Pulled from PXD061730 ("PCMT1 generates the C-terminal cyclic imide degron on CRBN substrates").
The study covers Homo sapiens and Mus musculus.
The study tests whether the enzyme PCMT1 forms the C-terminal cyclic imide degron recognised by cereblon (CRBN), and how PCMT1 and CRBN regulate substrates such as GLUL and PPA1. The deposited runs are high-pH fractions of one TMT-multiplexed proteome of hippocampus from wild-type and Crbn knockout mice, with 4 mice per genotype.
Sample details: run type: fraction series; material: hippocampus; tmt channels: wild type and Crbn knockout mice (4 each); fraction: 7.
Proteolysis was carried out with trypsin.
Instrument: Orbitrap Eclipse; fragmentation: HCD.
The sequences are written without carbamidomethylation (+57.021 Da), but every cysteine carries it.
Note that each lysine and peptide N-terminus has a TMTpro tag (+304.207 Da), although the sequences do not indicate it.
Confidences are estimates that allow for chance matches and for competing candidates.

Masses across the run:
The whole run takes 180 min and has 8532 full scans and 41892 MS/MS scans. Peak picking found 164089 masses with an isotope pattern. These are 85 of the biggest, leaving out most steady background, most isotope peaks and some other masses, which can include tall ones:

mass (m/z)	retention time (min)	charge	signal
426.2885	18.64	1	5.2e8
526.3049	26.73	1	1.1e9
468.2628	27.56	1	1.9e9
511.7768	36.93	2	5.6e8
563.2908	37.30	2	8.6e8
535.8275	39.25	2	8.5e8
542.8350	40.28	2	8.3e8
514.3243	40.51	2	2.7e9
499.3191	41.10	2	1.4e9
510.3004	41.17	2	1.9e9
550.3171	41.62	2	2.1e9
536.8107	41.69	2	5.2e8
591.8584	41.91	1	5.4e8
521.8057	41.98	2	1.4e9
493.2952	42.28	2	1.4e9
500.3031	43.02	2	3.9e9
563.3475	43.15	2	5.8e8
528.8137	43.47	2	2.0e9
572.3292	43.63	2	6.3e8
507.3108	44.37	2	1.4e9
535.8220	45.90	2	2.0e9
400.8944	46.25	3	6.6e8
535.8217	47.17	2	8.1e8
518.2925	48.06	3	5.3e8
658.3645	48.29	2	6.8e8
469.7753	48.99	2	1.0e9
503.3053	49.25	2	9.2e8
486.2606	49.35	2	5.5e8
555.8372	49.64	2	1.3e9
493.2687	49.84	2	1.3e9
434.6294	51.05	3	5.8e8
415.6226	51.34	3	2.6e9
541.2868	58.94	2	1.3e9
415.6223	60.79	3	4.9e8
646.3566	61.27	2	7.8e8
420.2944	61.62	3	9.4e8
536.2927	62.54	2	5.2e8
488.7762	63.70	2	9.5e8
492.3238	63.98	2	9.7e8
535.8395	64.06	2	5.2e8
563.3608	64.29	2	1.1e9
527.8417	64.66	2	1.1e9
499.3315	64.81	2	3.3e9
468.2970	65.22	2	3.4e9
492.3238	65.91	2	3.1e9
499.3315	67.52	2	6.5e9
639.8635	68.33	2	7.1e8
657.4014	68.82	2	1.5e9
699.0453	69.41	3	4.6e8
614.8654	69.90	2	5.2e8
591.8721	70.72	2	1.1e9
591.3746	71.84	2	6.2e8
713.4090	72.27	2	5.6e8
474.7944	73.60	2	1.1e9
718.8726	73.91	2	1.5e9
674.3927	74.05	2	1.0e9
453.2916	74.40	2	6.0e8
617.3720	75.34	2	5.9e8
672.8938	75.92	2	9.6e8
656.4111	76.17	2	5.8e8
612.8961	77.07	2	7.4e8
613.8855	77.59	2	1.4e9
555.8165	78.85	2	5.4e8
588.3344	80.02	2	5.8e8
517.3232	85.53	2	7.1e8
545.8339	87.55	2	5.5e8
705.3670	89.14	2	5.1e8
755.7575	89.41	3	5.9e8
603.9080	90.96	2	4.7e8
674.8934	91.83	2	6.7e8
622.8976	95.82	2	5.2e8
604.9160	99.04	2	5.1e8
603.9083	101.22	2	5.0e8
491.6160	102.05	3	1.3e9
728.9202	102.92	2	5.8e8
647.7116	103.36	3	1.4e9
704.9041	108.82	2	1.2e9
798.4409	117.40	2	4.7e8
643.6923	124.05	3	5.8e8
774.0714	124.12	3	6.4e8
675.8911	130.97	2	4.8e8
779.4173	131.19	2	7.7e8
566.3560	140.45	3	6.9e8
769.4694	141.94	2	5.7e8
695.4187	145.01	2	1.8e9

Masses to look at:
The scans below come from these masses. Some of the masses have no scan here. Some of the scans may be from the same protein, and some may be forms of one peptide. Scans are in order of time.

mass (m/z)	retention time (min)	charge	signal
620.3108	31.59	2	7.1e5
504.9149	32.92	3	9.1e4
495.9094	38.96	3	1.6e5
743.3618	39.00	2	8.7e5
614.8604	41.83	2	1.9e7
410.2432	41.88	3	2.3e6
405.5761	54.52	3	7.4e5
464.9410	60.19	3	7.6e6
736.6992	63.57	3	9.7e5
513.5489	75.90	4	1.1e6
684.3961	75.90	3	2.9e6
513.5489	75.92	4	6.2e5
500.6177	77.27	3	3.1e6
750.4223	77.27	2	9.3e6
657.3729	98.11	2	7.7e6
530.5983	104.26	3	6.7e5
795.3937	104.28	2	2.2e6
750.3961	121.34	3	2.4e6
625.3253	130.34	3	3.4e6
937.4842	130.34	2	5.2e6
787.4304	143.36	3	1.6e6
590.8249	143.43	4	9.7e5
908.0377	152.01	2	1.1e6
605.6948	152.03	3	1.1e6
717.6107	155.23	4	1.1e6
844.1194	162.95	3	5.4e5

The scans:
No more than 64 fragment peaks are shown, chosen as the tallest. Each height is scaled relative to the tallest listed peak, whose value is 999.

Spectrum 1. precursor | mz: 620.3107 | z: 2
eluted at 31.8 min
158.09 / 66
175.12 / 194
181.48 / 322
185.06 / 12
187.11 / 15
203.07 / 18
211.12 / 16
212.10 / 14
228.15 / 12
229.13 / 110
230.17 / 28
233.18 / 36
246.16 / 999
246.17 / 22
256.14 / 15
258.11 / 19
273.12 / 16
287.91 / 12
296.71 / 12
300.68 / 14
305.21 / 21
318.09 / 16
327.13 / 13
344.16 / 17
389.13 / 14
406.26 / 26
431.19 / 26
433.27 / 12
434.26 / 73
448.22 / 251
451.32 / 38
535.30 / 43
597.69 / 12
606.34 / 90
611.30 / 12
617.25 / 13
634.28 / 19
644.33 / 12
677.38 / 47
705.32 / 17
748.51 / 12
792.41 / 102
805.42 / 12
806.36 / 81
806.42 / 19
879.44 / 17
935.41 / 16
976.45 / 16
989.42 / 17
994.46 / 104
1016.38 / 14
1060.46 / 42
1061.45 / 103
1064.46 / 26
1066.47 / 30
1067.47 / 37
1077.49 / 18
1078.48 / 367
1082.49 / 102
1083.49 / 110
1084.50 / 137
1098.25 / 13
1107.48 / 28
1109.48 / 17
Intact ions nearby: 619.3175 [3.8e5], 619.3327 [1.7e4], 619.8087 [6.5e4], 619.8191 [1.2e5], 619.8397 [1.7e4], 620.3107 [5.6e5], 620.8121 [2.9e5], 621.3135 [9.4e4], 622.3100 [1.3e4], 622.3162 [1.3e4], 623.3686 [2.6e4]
Proposed peptide: ETAADSDAR, probability 0.99
From: ATP-binding cassette sub-family C member 8 (Abcc8, B2RUS7)
Annotation:
mz,ion
158.09,y1-NH3
175.12,y1
185.06,int DS-H2O
203.07,int DS
228.15,y2-H2O
229.13,y2-NH3
246.16,y2
258.11,int AAD
273.12,y5-H2O++
305.21,whole tag
318.09,int DSD
344.16,y3-NH3
389.13,int ADSD
406.26,a1
431.19,y4-NH3
434.26,b1
448.22,y4
535.30,b2
606.34,b3
611.30,parent-H2O++
617.25,y6-NH3
634.28,y6
677.38,b4
705.32,y7
792.41,b5
806.36,y8
879.44,b6
976.45,b7-H2O
994.46,b7

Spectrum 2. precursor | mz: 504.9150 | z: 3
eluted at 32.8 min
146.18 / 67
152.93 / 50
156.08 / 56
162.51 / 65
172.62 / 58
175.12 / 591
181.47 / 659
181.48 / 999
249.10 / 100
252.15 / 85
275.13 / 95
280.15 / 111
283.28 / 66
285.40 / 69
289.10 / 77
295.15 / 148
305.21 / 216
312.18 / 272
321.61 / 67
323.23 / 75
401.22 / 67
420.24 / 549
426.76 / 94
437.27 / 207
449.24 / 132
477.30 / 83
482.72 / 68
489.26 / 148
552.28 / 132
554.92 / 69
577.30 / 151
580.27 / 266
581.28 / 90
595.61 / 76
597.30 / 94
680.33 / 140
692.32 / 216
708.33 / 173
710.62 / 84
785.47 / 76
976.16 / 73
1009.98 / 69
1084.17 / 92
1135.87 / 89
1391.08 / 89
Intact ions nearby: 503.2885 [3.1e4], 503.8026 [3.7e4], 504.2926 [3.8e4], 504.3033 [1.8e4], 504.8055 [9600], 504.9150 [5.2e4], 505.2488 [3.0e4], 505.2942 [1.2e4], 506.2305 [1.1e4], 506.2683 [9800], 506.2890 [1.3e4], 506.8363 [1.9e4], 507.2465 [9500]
Proposed peptide: DCQIDQHHR, probability 0.99
From: Nuclear receptor subfamily 2 group F member 6 (Nr2f6, P43136)
Annotation:
mz,ion
175.12,y1
295.15,y2-NH3
305.21,whole tag
312.18,y2
420.24,b1
449.24,y3
552.28,a2
577.30,y4
580.27,b2
680.33,a3
692.32,y5
708.33,b3

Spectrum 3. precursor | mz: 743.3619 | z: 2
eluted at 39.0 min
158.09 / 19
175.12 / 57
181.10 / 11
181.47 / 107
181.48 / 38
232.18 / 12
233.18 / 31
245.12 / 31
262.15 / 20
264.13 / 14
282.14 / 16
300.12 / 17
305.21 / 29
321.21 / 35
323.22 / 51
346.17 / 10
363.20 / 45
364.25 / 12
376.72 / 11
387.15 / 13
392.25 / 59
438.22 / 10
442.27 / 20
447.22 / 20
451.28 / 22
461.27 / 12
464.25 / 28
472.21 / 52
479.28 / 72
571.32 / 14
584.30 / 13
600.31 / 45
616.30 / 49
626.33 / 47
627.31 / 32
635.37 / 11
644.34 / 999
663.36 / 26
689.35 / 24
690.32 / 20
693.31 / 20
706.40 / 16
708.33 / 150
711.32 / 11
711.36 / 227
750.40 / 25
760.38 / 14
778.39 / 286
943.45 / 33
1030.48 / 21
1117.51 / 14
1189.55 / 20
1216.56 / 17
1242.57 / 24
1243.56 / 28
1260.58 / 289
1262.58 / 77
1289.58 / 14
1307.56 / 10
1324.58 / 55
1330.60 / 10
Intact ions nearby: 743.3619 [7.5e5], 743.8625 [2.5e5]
Proposed peptide: SSPSDPM[Oxidation]TTSR, probability 0.99
From: RNA-binding protein Nova-1 (Nova1, Q9JKN6)
Annotation:
mz,ion
158.09,y1-NH3
175.12,y1
245.12,y2-NH3
262.15,y2
300.12,int PSD
305.21,whole tag
346.17,y3-NH3
363.20,y3
364.25,a1
387.15,int SPSD
392.25,b1
447.22,y4-NH3
451.28,a2
461.27,b2-H2O
464.25,y4
479.28,b2
635.37,a4
644.34,y6-CH4SO
663.36,b4
690.32,y6-H2O
708.33,y6
711.36,parent-CH4SO++
750.40,a5
760.38,b5-H2O
778.39,b5
943.45,y9-CH4SO
1030.48,y10-CH4SO

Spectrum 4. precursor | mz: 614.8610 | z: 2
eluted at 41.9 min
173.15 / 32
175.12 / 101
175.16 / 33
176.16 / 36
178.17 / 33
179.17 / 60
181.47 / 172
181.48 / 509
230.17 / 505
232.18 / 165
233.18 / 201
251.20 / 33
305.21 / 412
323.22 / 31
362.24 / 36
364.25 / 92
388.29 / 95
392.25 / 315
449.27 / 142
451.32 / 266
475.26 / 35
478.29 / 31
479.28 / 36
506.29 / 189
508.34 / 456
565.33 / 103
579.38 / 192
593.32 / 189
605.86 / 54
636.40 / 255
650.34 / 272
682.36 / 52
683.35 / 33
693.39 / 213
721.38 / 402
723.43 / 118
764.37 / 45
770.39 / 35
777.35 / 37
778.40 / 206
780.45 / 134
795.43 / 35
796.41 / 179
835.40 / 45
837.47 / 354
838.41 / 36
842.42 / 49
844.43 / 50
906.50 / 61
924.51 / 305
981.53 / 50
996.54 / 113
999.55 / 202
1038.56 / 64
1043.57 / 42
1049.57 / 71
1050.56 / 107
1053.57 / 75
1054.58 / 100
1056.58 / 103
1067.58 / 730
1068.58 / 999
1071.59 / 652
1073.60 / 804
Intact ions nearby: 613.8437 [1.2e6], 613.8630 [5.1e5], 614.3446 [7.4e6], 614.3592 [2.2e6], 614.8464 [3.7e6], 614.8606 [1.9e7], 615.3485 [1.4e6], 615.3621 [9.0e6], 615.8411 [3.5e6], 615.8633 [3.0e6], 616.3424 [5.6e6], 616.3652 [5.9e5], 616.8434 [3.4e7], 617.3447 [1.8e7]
Proposed peptide: SGGSGAGK, probability 0.99
From: Prefoldin subunit 2 (Pfdn2, O70591) (or a close relative)
Annotation:
mz,ion
305.21,whole tag
364.25,a1
392.25,b1
449.27,b2
451.32,y1
478.29,a3
506.29,b3
508.34,y2
565.33,a4
579.38,y3
593.32,b4
605.86,parent-H2O++
636.40,y4
650.34,b5
693.39,a6
721.38,b6
723.43,y5
778.40,b7
780.45,y6
837.47,y7

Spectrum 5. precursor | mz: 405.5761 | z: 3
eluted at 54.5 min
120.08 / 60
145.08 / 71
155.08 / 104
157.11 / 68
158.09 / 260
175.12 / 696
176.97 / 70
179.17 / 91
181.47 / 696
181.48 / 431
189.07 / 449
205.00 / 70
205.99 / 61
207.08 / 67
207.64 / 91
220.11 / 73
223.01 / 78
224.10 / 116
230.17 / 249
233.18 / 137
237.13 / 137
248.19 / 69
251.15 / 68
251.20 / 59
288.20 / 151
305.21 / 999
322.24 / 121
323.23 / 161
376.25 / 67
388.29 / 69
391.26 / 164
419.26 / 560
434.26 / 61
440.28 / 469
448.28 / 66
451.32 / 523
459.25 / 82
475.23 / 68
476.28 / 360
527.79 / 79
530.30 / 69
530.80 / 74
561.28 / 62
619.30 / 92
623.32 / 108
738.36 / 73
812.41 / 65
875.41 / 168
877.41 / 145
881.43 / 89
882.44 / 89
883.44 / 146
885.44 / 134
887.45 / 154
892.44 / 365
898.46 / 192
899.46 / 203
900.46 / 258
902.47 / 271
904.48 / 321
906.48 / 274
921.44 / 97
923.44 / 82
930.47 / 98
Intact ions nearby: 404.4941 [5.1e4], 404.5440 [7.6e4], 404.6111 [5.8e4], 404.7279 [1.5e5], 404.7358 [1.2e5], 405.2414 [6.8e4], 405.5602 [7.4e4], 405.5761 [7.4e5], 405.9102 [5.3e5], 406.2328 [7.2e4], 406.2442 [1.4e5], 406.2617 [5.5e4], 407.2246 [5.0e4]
Proposed peptide: no peptide assigned

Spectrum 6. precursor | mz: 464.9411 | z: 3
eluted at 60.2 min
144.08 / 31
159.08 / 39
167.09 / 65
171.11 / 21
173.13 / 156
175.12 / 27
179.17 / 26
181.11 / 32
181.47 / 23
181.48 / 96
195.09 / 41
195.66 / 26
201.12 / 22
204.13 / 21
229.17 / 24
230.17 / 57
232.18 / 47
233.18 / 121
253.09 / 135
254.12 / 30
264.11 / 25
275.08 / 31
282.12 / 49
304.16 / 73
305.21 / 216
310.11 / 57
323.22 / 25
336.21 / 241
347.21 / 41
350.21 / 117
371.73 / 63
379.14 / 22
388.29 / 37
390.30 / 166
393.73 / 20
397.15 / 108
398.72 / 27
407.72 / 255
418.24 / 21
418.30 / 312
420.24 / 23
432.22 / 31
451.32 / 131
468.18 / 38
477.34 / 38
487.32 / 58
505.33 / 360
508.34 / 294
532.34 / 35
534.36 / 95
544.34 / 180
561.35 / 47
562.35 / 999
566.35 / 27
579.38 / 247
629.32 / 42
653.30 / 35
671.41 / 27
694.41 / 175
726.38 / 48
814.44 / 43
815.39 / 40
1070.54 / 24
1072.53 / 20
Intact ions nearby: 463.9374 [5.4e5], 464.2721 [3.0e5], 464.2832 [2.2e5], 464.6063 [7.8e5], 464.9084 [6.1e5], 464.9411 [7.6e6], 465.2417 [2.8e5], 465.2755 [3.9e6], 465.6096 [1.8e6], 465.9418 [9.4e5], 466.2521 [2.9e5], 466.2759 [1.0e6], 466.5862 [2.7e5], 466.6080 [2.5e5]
Proposed peptide: ISGHDAGK, probability 0.99
From: Ribosomal protein S6 kinase alpha-5 (Rps6ka5, Q8C050)
Annotation:
mz,ion
167.09,int GH-CO
195.09,int GH
253.09,int HD
264.11,int SGH-H2O
282.12,int SGH
305.21,whole tag
310.11,int GHD
350.21,b4++
390.30,a1
397.15,int SGHD
398.72,b5-H2O++
407.72,b5++
418.30,b1
451.32,y1
477.34,a2
487.32,b2-H2O
505.33,b2
508.34,y2
534.36,a3
544.34,b3-H2O
562.35,b3
579.38,y3
694.41,y4
814.44,b5

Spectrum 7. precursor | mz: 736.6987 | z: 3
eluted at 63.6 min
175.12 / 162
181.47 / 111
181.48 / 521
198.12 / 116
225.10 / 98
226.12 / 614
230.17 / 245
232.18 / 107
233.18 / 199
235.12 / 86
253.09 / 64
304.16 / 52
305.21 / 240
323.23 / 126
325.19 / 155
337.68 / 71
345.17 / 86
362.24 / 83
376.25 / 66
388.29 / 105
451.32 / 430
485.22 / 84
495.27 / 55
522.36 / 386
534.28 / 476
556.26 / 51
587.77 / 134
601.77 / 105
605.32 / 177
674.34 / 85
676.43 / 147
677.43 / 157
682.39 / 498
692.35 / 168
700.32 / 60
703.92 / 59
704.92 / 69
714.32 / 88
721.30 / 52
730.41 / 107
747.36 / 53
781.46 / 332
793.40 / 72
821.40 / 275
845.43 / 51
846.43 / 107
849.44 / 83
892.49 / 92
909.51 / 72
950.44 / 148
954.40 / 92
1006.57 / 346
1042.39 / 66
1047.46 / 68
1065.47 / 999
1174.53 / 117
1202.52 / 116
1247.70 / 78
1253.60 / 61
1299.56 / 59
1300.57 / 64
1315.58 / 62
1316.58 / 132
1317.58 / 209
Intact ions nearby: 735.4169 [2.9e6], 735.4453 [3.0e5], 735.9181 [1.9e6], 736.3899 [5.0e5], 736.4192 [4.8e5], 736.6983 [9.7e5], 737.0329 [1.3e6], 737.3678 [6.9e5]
Proposed peptide: GGDASEEDHPQVCAK, probability 0.99
From: Sal-like protein 2 (Sall2, A0A2I3BQV4)
Annotation:
mz,ion
198.12,int PQ-CO
225.10,int DH-CO
226.12,int PQ
235.12,int HP
253.09,int DH
305.21,whole tag
325.19,int PQV
362.24,b1
451.32,y1
485.22,int PQVC
495.27,y6-NH3++
522.36,y2
534.28,b3
556.26,int PQVCA
601.77,b9++
605.32,b4
674.34,b5-H2O
682.39,y3
692.35,b5
714.32,b11++
781.46,y4
793.40,a6
821.40,b6
892.49,y5-NH3
909.51,y5
950.44,b7
1006.57,y6
1047.46,b8-H2O
1065.47,b8
1174.53,a9
1202.52,b9

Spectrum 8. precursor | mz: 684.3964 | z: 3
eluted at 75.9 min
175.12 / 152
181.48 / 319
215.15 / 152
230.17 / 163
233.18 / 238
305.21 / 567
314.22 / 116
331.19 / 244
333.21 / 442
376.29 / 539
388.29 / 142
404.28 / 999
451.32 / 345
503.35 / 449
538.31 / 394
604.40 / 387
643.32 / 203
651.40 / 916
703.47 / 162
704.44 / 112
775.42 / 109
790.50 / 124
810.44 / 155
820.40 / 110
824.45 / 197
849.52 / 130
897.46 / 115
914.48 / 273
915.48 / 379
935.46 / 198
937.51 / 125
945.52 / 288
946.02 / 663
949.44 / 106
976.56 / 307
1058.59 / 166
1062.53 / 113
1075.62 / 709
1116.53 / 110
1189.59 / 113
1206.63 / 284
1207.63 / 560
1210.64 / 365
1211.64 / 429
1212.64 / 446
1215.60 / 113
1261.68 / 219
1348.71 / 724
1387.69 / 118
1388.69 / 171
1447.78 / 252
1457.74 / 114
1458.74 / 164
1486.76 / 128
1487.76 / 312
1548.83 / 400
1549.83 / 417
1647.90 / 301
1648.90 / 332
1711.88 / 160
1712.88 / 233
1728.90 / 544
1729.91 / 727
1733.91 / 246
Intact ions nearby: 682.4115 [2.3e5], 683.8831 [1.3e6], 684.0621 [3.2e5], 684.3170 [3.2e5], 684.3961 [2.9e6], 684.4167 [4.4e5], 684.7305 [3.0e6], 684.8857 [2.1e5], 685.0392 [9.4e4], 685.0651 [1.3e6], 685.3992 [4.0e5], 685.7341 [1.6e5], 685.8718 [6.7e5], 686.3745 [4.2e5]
Proposed peptide: VVTVSGEPEQNRK, probability 0.99
From: RNA-binding protein Nova-1 (Nova1, Q9JKN6)
Annotation:
mz,ion
305.21,whole tag
376.29,a1
404.28,b1
451.32,y1
503.35,b2
538.31,y6++
604.40,b3
703.47,b4
704.44,y3-NH3
790.50,b5
824.45,y12++
849.52,y4
976.56,b7
1058.59,y6-NH3
1075.62,y6
1261.68,y8
1348.71,y9
1447.78,y10
1548.83,y11
1549.83,y11 M+1
1647.90,y12
1648.90,y12 M+1

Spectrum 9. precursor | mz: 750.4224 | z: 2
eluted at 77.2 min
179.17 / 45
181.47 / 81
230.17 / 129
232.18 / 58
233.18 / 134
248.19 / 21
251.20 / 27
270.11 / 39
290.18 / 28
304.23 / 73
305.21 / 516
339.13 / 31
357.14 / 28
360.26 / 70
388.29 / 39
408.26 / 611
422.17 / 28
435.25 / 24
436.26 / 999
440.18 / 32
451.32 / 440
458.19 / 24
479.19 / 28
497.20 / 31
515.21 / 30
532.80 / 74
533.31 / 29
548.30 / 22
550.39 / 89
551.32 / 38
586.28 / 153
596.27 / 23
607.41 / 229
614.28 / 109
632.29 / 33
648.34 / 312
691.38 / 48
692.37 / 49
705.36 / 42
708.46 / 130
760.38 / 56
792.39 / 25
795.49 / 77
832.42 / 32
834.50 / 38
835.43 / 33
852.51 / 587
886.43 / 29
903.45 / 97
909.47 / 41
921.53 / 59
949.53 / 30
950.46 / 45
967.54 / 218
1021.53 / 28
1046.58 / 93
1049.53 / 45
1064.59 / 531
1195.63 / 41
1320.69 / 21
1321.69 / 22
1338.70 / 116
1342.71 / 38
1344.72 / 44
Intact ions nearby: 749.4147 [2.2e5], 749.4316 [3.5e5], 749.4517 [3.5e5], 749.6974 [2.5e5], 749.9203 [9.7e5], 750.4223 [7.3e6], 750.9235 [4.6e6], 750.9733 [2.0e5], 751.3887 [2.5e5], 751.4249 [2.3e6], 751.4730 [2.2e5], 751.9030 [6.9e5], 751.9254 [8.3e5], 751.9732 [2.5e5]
Proposed peptide: MPN[Deamidated]GSTGVK, probability 0.99
From: Heat shock 70 kDa protein 4L (Hspa4l, P48722)
Annotation:
mz,ion
270.11,int PN[Deamidated]G
305.21,whole tag
357.14,int PN[Deamidated]GS
408.26,a1
436.26,b1
451.32,y1
458.19,int PN[Deamidated]GST
515.21,int PN[Deamidated]GSTG
532.80,y8++
533.31,b2
550.39,y2
607.41,y3
648.34,b3
705.36,b4
708.46,y4
792.39,b5
795.49,y5
834.50,y6-H2O
852.51,y6
949.53,y7-H2O
950.46,b7
967.54,y7
1021.53,a8
1046.58,y8-H2O
1049.53,b8
1064.59,y8

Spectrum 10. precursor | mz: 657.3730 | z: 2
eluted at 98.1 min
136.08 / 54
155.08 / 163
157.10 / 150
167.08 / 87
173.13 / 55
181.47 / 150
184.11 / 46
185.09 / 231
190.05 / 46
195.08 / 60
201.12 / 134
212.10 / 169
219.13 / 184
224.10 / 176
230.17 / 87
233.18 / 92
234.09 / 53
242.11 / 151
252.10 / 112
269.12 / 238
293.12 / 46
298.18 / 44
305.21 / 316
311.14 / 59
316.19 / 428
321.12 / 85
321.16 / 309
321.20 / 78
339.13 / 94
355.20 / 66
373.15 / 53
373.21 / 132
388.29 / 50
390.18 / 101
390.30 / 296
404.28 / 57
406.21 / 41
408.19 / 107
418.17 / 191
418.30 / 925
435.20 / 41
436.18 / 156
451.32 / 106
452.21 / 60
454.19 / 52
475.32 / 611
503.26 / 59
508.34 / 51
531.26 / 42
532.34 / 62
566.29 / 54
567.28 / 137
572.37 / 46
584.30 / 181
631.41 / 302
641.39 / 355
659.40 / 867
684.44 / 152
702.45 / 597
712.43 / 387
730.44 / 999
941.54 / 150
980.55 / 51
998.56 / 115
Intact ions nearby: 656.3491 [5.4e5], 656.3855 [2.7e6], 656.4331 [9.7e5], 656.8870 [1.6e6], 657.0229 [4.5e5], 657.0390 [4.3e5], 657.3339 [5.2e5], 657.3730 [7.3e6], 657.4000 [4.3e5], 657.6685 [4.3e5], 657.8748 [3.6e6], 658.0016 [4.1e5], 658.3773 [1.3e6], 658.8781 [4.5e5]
Proposed peptide: LGPSAPNGPSI, probability 0.99
From: TSC22 domain family protein 4 (Tsc22d4, Q9EQN3)
Annotation:
mz,ion
155.08,int GP
157.10,int PS-CO
167.08,int PS-H2O
184.11,int PN-CO
185.09,int PS
201.12,y2-H2O
212.10,int PN
219.13,y2
224.10,int GPS-H2O
242.11,int GPS
269.12,int PNG
298.18,y3-H2O
305.21,whole tag
316.19,y3
355.20,y4-H2O
373.21,y4
390.30,a1
418.30,b1
475.32,b2
566.29,y6-H2O
567.28,y6-NH3
572.37,b3
584.30,y6
631.41,a4
641.39,b4-H2O
659.40,b4
702.45,a5
712.43,b5-H2O
730.44,b5
941.54,b7
980.55,b8-H2O
998.56,b8

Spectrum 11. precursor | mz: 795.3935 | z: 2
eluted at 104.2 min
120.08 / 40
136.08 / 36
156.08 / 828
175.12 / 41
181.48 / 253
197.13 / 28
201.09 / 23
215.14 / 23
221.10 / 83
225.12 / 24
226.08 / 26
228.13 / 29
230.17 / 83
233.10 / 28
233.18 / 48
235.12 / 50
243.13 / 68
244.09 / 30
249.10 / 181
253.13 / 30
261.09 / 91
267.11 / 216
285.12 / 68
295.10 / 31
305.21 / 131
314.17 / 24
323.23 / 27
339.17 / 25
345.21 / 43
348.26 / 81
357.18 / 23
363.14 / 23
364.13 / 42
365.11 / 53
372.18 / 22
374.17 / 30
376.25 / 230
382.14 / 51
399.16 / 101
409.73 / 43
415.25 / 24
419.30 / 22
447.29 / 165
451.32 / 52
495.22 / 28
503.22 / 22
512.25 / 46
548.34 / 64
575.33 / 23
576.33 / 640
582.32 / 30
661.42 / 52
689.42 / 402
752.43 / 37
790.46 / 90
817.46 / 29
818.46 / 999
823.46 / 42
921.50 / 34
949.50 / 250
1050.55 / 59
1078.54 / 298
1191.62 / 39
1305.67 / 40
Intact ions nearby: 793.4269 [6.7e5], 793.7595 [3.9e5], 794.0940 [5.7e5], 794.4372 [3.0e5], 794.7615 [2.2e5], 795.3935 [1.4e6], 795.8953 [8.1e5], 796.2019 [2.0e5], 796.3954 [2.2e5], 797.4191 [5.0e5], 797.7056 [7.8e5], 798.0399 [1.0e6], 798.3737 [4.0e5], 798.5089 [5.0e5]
Proposed peptide: AAELEMELNEH, probability 0.99
From: Prefoldin subunit 2 (Pfdn2, O70591)
Annotation:
mz,ion
156.08,y1
201.09,int AE
215.14,int EL-CO
225.12,int EL-H2O
226.08,int NE-H2O
228.13,int LN
233.10,int EM-CO
243.13,int EL
244.09,int NE
261.09,int EM
267.11,y2-H2O
285.12,y2
305.21,whole tag
314.17,int AEL
339.17,int ELN-H2O
348.26,a1
357.18,int ELN
372.18,int ELE
374.17,int LEM
376.25,b1
382.14,y3-NH3
399.16,y3
419.30,a2
447.29,b2
495.22,y4-NH3
503.22,int ELEM
512.25,y4
548.34,a3
576.33,b3
661.42,a4
689.42,b4
790.46,a5
818.46,b5
921.50,a6
949.50,b6
1050.55,a7
1078.54,b7
1191.62,b8
1305.67,b9

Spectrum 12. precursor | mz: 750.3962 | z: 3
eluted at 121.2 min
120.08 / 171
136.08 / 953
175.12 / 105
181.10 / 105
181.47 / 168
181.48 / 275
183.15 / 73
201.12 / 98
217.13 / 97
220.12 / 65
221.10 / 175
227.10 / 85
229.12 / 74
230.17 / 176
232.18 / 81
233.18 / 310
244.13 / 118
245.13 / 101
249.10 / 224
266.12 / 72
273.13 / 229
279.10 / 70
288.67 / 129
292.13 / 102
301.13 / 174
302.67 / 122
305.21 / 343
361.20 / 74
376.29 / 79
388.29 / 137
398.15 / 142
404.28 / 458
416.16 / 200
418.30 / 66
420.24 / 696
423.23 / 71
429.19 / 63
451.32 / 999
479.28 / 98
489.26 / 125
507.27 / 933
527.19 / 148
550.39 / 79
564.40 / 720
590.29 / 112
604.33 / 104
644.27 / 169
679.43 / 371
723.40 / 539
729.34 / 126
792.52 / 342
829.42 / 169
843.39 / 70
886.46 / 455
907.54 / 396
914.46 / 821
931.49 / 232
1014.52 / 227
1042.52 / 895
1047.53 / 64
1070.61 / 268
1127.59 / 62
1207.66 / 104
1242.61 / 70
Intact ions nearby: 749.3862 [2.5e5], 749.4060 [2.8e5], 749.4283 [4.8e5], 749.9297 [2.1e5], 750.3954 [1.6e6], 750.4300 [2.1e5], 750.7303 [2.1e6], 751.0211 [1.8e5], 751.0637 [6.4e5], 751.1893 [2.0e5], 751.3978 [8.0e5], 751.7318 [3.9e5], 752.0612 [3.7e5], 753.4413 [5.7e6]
Proposed peptide: DSPFYQHYDLDLK, probability 0.99
From: Ribosomal protein S6 kinase alpha-5 (Rps6ka5, Q8C050)
Annotation:
mz,ion
120.08,Imm-F
136.08,Imm-Y
201.12,int DL-CO
217.13,int PF-CO
229.12,int DL
245.13,int PF
266.12,int QH
273.13,int HY-CO
279.10,int YD
292.13,int YQ
301.13,int HY
305.21,whole tag
416.16,int HYD
420.24,b1
429.19,int YQH
451.32,y1
479.28,a2
489.26,b2-H2O
507.27,b2
564.40,y2
590.29,b7++
604.33,b3
679.43,y3
729.34,b9++
792.52,y4
843.39,b11++
886.46,a5
907.54,y5
914.46,b5
1014.52,a6
1042.52,b6
1070.61,y6
1207.66,y7

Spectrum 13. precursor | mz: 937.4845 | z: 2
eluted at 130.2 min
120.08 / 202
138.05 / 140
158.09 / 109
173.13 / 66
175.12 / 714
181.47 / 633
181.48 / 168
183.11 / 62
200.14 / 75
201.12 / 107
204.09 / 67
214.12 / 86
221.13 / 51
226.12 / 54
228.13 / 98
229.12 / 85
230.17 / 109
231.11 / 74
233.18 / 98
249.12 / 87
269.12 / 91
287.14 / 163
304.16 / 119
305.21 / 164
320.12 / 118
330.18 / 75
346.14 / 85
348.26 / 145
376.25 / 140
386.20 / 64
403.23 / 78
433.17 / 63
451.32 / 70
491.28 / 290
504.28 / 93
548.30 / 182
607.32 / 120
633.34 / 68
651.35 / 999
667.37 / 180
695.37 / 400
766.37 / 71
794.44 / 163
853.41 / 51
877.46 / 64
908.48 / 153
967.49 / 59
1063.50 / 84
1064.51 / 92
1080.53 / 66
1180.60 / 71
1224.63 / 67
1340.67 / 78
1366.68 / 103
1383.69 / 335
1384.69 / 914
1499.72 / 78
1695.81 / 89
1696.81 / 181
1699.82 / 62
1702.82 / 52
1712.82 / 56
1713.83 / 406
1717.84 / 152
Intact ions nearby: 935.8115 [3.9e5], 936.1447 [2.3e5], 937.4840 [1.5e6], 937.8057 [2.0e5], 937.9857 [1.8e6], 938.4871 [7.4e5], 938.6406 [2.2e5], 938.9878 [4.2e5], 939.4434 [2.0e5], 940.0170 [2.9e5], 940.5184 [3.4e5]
Proposed peptide: ADGFVNLSDFTVER, probability 0.99
From: Interactor protein for cytohesin exchange factors 1 (Ipcef1, Q5DU31)
Annotation:
mz,ion
120.08,Imm-F
158.09,y1-NH3
173.13,int LS-CO
175.12,y1
183.11,int LS-H2O
200.14,int NL-CO
201.12,int LS
214.12,int VN
221.13,int FT-CO
228.13,int NL
229.12,int VE
231.11,int FT-H2O
249.12,int FT
287.14,y2-NH3
304.16,y2
305.21,whole tag
320.12,int DGF
348.26,a1
376.25,b1
386.20,y3-NH3
403.23,y3
491.28,b2
504.28,y4
548.30,b3
633.34,y5-H2O
651.35,y5
667.37,a4
695.37,b4
766.37,y6
794.44,b5
853.41,y7
908.48,b6
1063.50,y9-NH3
1064.51,y9-NH3 M+1
1080.53,y9
1383.69,y12

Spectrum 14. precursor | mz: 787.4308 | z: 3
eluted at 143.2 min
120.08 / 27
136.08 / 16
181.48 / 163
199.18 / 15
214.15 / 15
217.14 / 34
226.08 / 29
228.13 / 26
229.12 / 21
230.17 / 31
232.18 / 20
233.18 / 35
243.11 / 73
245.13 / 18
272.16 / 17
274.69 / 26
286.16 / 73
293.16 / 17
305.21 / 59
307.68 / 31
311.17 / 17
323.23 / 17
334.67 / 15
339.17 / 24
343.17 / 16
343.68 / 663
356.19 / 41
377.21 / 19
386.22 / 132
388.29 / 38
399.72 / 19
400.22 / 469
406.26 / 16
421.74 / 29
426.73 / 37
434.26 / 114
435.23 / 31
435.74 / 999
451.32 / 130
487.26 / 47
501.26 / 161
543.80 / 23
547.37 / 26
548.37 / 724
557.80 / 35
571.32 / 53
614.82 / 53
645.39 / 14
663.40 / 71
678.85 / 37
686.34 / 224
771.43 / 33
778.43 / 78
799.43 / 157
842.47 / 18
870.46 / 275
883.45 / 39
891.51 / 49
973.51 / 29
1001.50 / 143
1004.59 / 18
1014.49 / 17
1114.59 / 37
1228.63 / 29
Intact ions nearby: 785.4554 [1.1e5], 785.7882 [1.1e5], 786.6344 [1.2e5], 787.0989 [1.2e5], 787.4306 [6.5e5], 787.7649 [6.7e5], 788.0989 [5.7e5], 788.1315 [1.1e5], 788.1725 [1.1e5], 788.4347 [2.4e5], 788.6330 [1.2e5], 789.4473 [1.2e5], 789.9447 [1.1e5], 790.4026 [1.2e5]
Proposed peptide: EHDLAMINQLLDDPK, probability 0.99
From: Interactor protein for cytohesin exchange factors 1 (Ipcef1, Q5DU31) (or a close relative)
Annotation:
mz,ion
217.14,int MI-CO
228.13,int IN
229.12,int DL
243.11,int NQ
245.13,int MI
274.69,y2++
286.16,b2++
305.21,whole tag
334.67,b3-H2O++
343.68,b3++
356.19,int INQ
400.22,b4++
406.26,a1
426.73,b5-H2O++
434.26,b1
435.74,b5++
451.32,y1
501.26,b6++
548.37,y2
557.80,b7++
571.32,b2
614.82,b8++
645.39,y3-H2O
663.40,y3
678.85,b9++
686.34,b3
771.43,a4
778.43,y4
799.43,b4
842.47,a5
870.46,b5
891.51,y5
973.51,a6
1001.50,b6
1004.59,y6
1114.59,b7
1228.63,b8

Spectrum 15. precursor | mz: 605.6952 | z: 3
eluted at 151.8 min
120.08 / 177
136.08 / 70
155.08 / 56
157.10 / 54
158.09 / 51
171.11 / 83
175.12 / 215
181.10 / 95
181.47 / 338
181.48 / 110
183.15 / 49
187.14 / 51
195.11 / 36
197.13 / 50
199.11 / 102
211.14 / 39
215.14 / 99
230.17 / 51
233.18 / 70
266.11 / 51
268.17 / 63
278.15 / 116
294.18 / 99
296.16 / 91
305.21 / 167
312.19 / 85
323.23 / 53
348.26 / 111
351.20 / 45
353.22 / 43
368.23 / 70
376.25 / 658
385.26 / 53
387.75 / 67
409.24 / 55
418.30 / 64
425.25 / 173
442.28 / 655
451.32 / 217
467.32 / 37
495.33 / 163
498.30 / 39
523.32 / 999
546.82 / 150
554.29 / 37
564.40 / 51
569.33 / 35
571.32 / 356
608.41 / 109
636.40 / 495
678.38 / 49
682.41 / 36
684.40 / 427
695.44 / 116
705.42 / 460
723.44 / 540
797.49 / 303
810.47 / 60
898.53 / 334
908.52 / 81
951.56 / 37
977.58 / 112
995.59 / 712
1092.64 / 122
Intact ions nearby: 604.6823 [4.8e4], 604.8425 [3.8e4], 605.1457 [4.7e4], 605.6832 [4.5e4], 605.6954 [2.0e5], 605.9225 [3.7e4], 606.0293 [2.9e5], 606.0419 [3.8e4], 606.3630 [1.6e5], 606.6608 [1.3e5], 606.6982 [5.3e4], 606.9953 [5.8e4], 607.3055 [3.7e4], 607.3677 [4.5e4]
Proposed peptide: AFLSPPTLLEGPLR, probability 0.99
From: Melanoma inhibitory activity protein 2 (Mia2, Q91ZV0)
Annotation:
mz,ion
120.08,Imm-F
155.08,int GP
158.09,y1-NH3
171.11,int PT-CO
175.12,y1
181.10,int PT-H2O
183.15,int PL-CO
187.14,int TL-CO
195.11,int PP
197.13,int TL-H2O
199.11,int PT
211.14,int PL
215.14,int TL
268.17,int GPL
278.15,int PPT-H2O
294.18,int PTL-H2O
296.16,int PPT
305.21,whole tag
312.19,int PTL
348.26,a1
368.23,y3-NH3
376.25,b1
385.26,y3
409.24,int PPTL
425.25,y4-NH3
442.28,y4
495.33,a2
498.30,y9++
523.32,b2
546.82,y10++
554.29,y5-NH3
571.32,y5
608.41,a3
636.40,b3
684.40,y6
695.44,a4
705.42,b4-H2O
723.44,b4
797.49,y7
898.53,y8
977.58,y9-H2O
995.59,y9
1092.64,y10

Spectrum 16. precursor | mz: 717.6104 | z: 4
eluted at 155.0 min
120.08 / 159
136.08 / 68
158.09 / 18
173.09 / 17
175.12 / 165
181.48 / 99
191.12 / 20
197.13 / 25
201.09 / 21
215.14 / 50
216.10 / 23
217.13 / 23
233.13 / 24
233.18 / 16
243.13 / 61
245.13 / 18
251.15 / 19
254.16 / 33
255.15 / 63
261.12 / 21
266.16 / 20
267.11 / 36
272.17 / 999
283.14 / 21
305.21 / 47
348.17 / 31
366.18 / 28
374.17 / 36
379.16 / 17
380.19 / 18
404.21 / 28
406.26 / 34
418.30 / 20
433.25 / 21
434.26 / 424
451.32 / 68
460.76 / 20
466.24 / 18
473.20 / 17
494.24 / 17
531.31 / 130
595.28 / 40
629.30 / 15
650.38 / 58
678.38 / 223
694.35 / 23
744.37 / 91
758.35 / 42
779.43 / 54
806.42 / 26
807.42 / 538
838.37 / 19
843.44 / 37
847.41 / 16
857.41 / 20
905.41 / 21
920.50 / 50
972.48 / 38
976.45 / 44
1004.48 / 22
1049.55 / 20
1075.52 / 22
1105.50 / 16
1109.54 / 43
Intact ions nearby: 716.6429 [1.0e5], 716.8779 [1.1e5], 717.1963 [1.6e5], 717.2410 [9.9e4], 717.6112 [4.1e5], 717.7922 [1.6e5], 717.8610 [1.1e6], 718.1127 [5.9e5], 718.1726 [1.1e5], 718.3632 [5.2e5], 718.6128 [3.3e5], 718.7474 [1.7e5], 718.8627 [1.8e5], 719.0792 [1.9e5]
Proposed peptide: EPFELEAFYTNLHEVPYPDPR, probability 0.99
From: Heat shock 70 kDa protein 4L (Hspa4l, P48722)
Annotation:
mz,ion
120.08,Imm-F
136.08,Imm-Y
158.09,y1-NH3
173.09,int EA-CO
175.12,y1
197.13,int VP
201.09,int EA
215.14,int EL-CO
216.10,int TN
217.13,int PF-CO
233.13,int PY-CO
243.13,int EL
245.13,int PF
251.15,int LH
254.16,y2-H2O
255.15,y2-NH3
261.12,int PY
267.11,int HE
272.17,y2
305.21,whole tag
348.17,int HEV-H2O
366.18,int HEV
374.17,int PFE
379.16,int YTN
380.19,int LHE
406.26,a1
434.26,b1
466.24,y4-H2O
473.20,int PYPD
494.24,int NLHE
531.31,b2
629.30,y5-H2O
650.38,a3
678.38,b3
744.37,y6
779.43,a4
807.42,b4
843.44,y7
920.50,b5
972.48,y8
1004.48,b14-NH3++
1049.55,b6
1109.54,y9

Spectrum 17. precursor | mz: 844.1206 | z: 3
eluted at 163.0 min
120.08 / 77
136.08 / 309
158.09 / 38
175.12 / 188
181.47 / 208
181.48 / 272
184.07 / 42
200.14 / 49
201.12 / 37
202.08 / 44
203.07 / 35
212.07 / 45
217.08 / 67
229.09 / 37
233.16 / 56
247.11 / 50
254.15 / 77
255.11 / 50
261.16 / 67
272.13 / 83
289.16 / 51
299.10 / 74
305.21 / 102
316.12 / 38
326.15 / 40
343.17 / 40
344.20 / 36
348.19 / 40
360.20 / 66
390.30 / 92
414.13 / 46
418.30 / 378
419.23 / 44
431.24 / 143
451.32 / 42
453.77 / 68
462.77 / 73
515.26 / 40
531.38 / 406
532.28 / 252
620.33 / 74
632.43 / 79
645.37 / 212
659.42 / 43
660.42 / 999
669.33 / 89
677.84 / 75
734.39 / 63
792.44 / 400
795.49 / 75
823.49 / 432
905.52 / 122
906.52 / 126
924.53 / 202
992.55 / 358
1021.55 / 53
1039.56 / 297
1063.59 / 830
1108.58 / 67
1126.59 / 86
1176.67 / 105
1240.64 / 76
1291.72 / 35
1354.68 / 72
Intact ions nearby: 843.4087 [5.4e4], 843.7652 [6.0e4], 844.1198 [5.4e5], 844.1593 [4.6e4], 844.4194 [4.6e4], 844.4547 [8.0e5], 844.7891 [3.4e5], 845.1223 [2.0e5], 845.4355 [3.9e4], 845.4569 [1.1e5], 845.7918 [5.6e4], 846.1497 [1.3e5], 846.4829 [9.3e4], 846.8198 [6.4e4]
Proposed peptide: LLEYTDSNNIASLFLTAANR, probability 0.99
From: ATP-binding cassette sub-family C member 8 (Abcc8, B2RUS7)
Annotation:
mz,ion
120.08,Imm-F
136.08,Imm-Y
158.09,y1-NH3
175.12,y1
184.07,int SN-H2O
201.12,int SL
202.08,int SN
203.07,int DS
217.08,int TD
229.09,int NN
233.16,int LF-CO
261.16,int LF
272.13,y2-NH3
289.16,y2
305.21,whole tag
316.12,int SNN
343.17,y3-NH3
348.19,int SLF
360.20,y3
390.30,a1
418.30,b1
419.23,int ASLF
431.24,y4
515.26,y5-NH3
531.38,b2
532.28,y5
632.43,a3
645.37,y6
660.42,b3
792.44,y7
795.49,a4
823.49,b4
905.52,y8
906.52,b5-H2O
924.53,b5
992.55,y9
1021.55,b6-H2O
1039.56,b6
1063.59,y10
1108.58,b7-H2O
1126.59,b7
1176.67,y11
1240.64,b8
1354.68,b9

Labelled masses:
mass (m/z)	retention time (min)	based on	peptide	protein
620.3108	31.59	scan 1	ETAADSDAR	Abcc8
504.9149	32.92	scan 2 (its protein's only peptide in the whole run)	DCQIDQHHR	Nr2f6 (rests on one peptide)
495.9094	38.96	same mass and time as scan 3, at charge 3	SSPSDPM[Oxidation]TTSR	Nova1
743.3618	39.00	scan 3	SSPSDPM[Oxidation]TTSR	Nova1
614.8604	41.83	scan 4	SGGSGAGK	Pfdn2 (or a close relative)
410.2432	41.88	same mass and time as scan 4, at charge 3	SGGSGAGK	Pfdn2 (or a close relative)
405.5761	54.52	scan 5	unassigned	-
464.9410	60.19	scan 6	ISGHDAGK	Rps6ka5
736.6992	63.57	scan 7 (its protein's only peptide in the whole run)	GGDASEEDHPQVCAK	Sall2 (rests on one peptide)
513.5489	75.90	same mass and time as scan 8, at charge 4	VVTVSGEPEQNRK	Nova1
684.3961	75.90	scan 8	VVTVSGEPEQNRK	Nova1
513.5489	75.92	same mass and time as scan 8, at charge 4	VVTVSGEPEQNRK	Nova1
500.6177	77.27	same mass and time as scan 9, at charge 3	MPN[Deamidated]GSTGVK	Hspa4l
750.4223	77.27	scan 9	MPN[Deamidated]GSTGVK	Hspa4l
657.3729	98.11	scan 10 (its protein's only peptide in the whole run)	LGPSAPNGPSI	Tsc22d4 (rests on one peptide)
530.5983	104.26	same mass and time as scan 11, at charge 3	AAELEMELNEH	Pfdn2
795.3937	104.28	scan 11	AAELEMELNEH	Pfdn2
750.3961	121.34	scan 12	DSPFYQHYDLDLK	Rps6ka5
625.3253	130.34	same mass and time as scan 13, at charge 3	ADGFVNLSDFTVER	Ipcef1
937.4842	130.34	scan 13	ADGFVNLSDFTVER	Ipcef1
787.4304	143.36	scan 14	EHDLAMINQLLDDPK	Ipcef1 (or a close relative)
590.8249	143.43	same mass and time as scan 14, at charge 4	EHDLAMINQLLDDPK	Ipcef1 (or a close relative)
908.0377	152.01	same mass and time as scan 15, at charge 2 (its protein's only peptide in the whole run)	AFLSPPTLLEGPLR	Mia2 (rests on one peptide)
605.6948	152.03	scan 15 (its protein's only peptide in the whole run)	AFLSPPTLLEGPLR	Mia2 (rests on one peptide)
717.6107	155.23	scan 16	EPFELEAFYTNLHEVPYPDPR	Hspa4l
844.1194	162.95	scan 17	LLEYTDSNNIASLFLTAANR	Abcc8

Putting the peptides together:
- Scans 1 and 17: 2 peptides of ATP-binding cassette sub-family C member 8 (Abcc8, B2RUS7). These scans cover residues 763-771 and 1233-1252 of its 1588 residues.
- Scans 3 and 8: 2 peptides of RNA-binding protein Nova-1 (Nova1, Q9JKN6). These scans cover residues 160-170 and 220-232 of its 507 residues.
- Scans 4 and 11: 2 peptides of Prefoldin subunit 2 (Pfdn2, O70591). These scans cover residues 11-18 and 44-54 of its 154 residues. 1 of the peptides could also come from a close relative.
- Scans 6 and 12: 2 peptides of Ribosomal protein S6 kinase alpha-5 (Rps6ka5, Q8C050). These scans cover residues 68-75 and 415-427 of its 863 residues.
- Scans 9 and 16: 2 peptides of Heat shock 70 kDa protein 4L (Hspa4l, P48722). These scans cover residues 94-102 and 438-458 of its 838 residues.
- Scans 13 and 14: 2 peptides of Interactor protein for cytohesin exchange factors 1 (Ipcef1, Q5DU31). These scans cover residues 57-70 and 343-357 of its 406 residues. 1 of the peptides could also come from a close relative.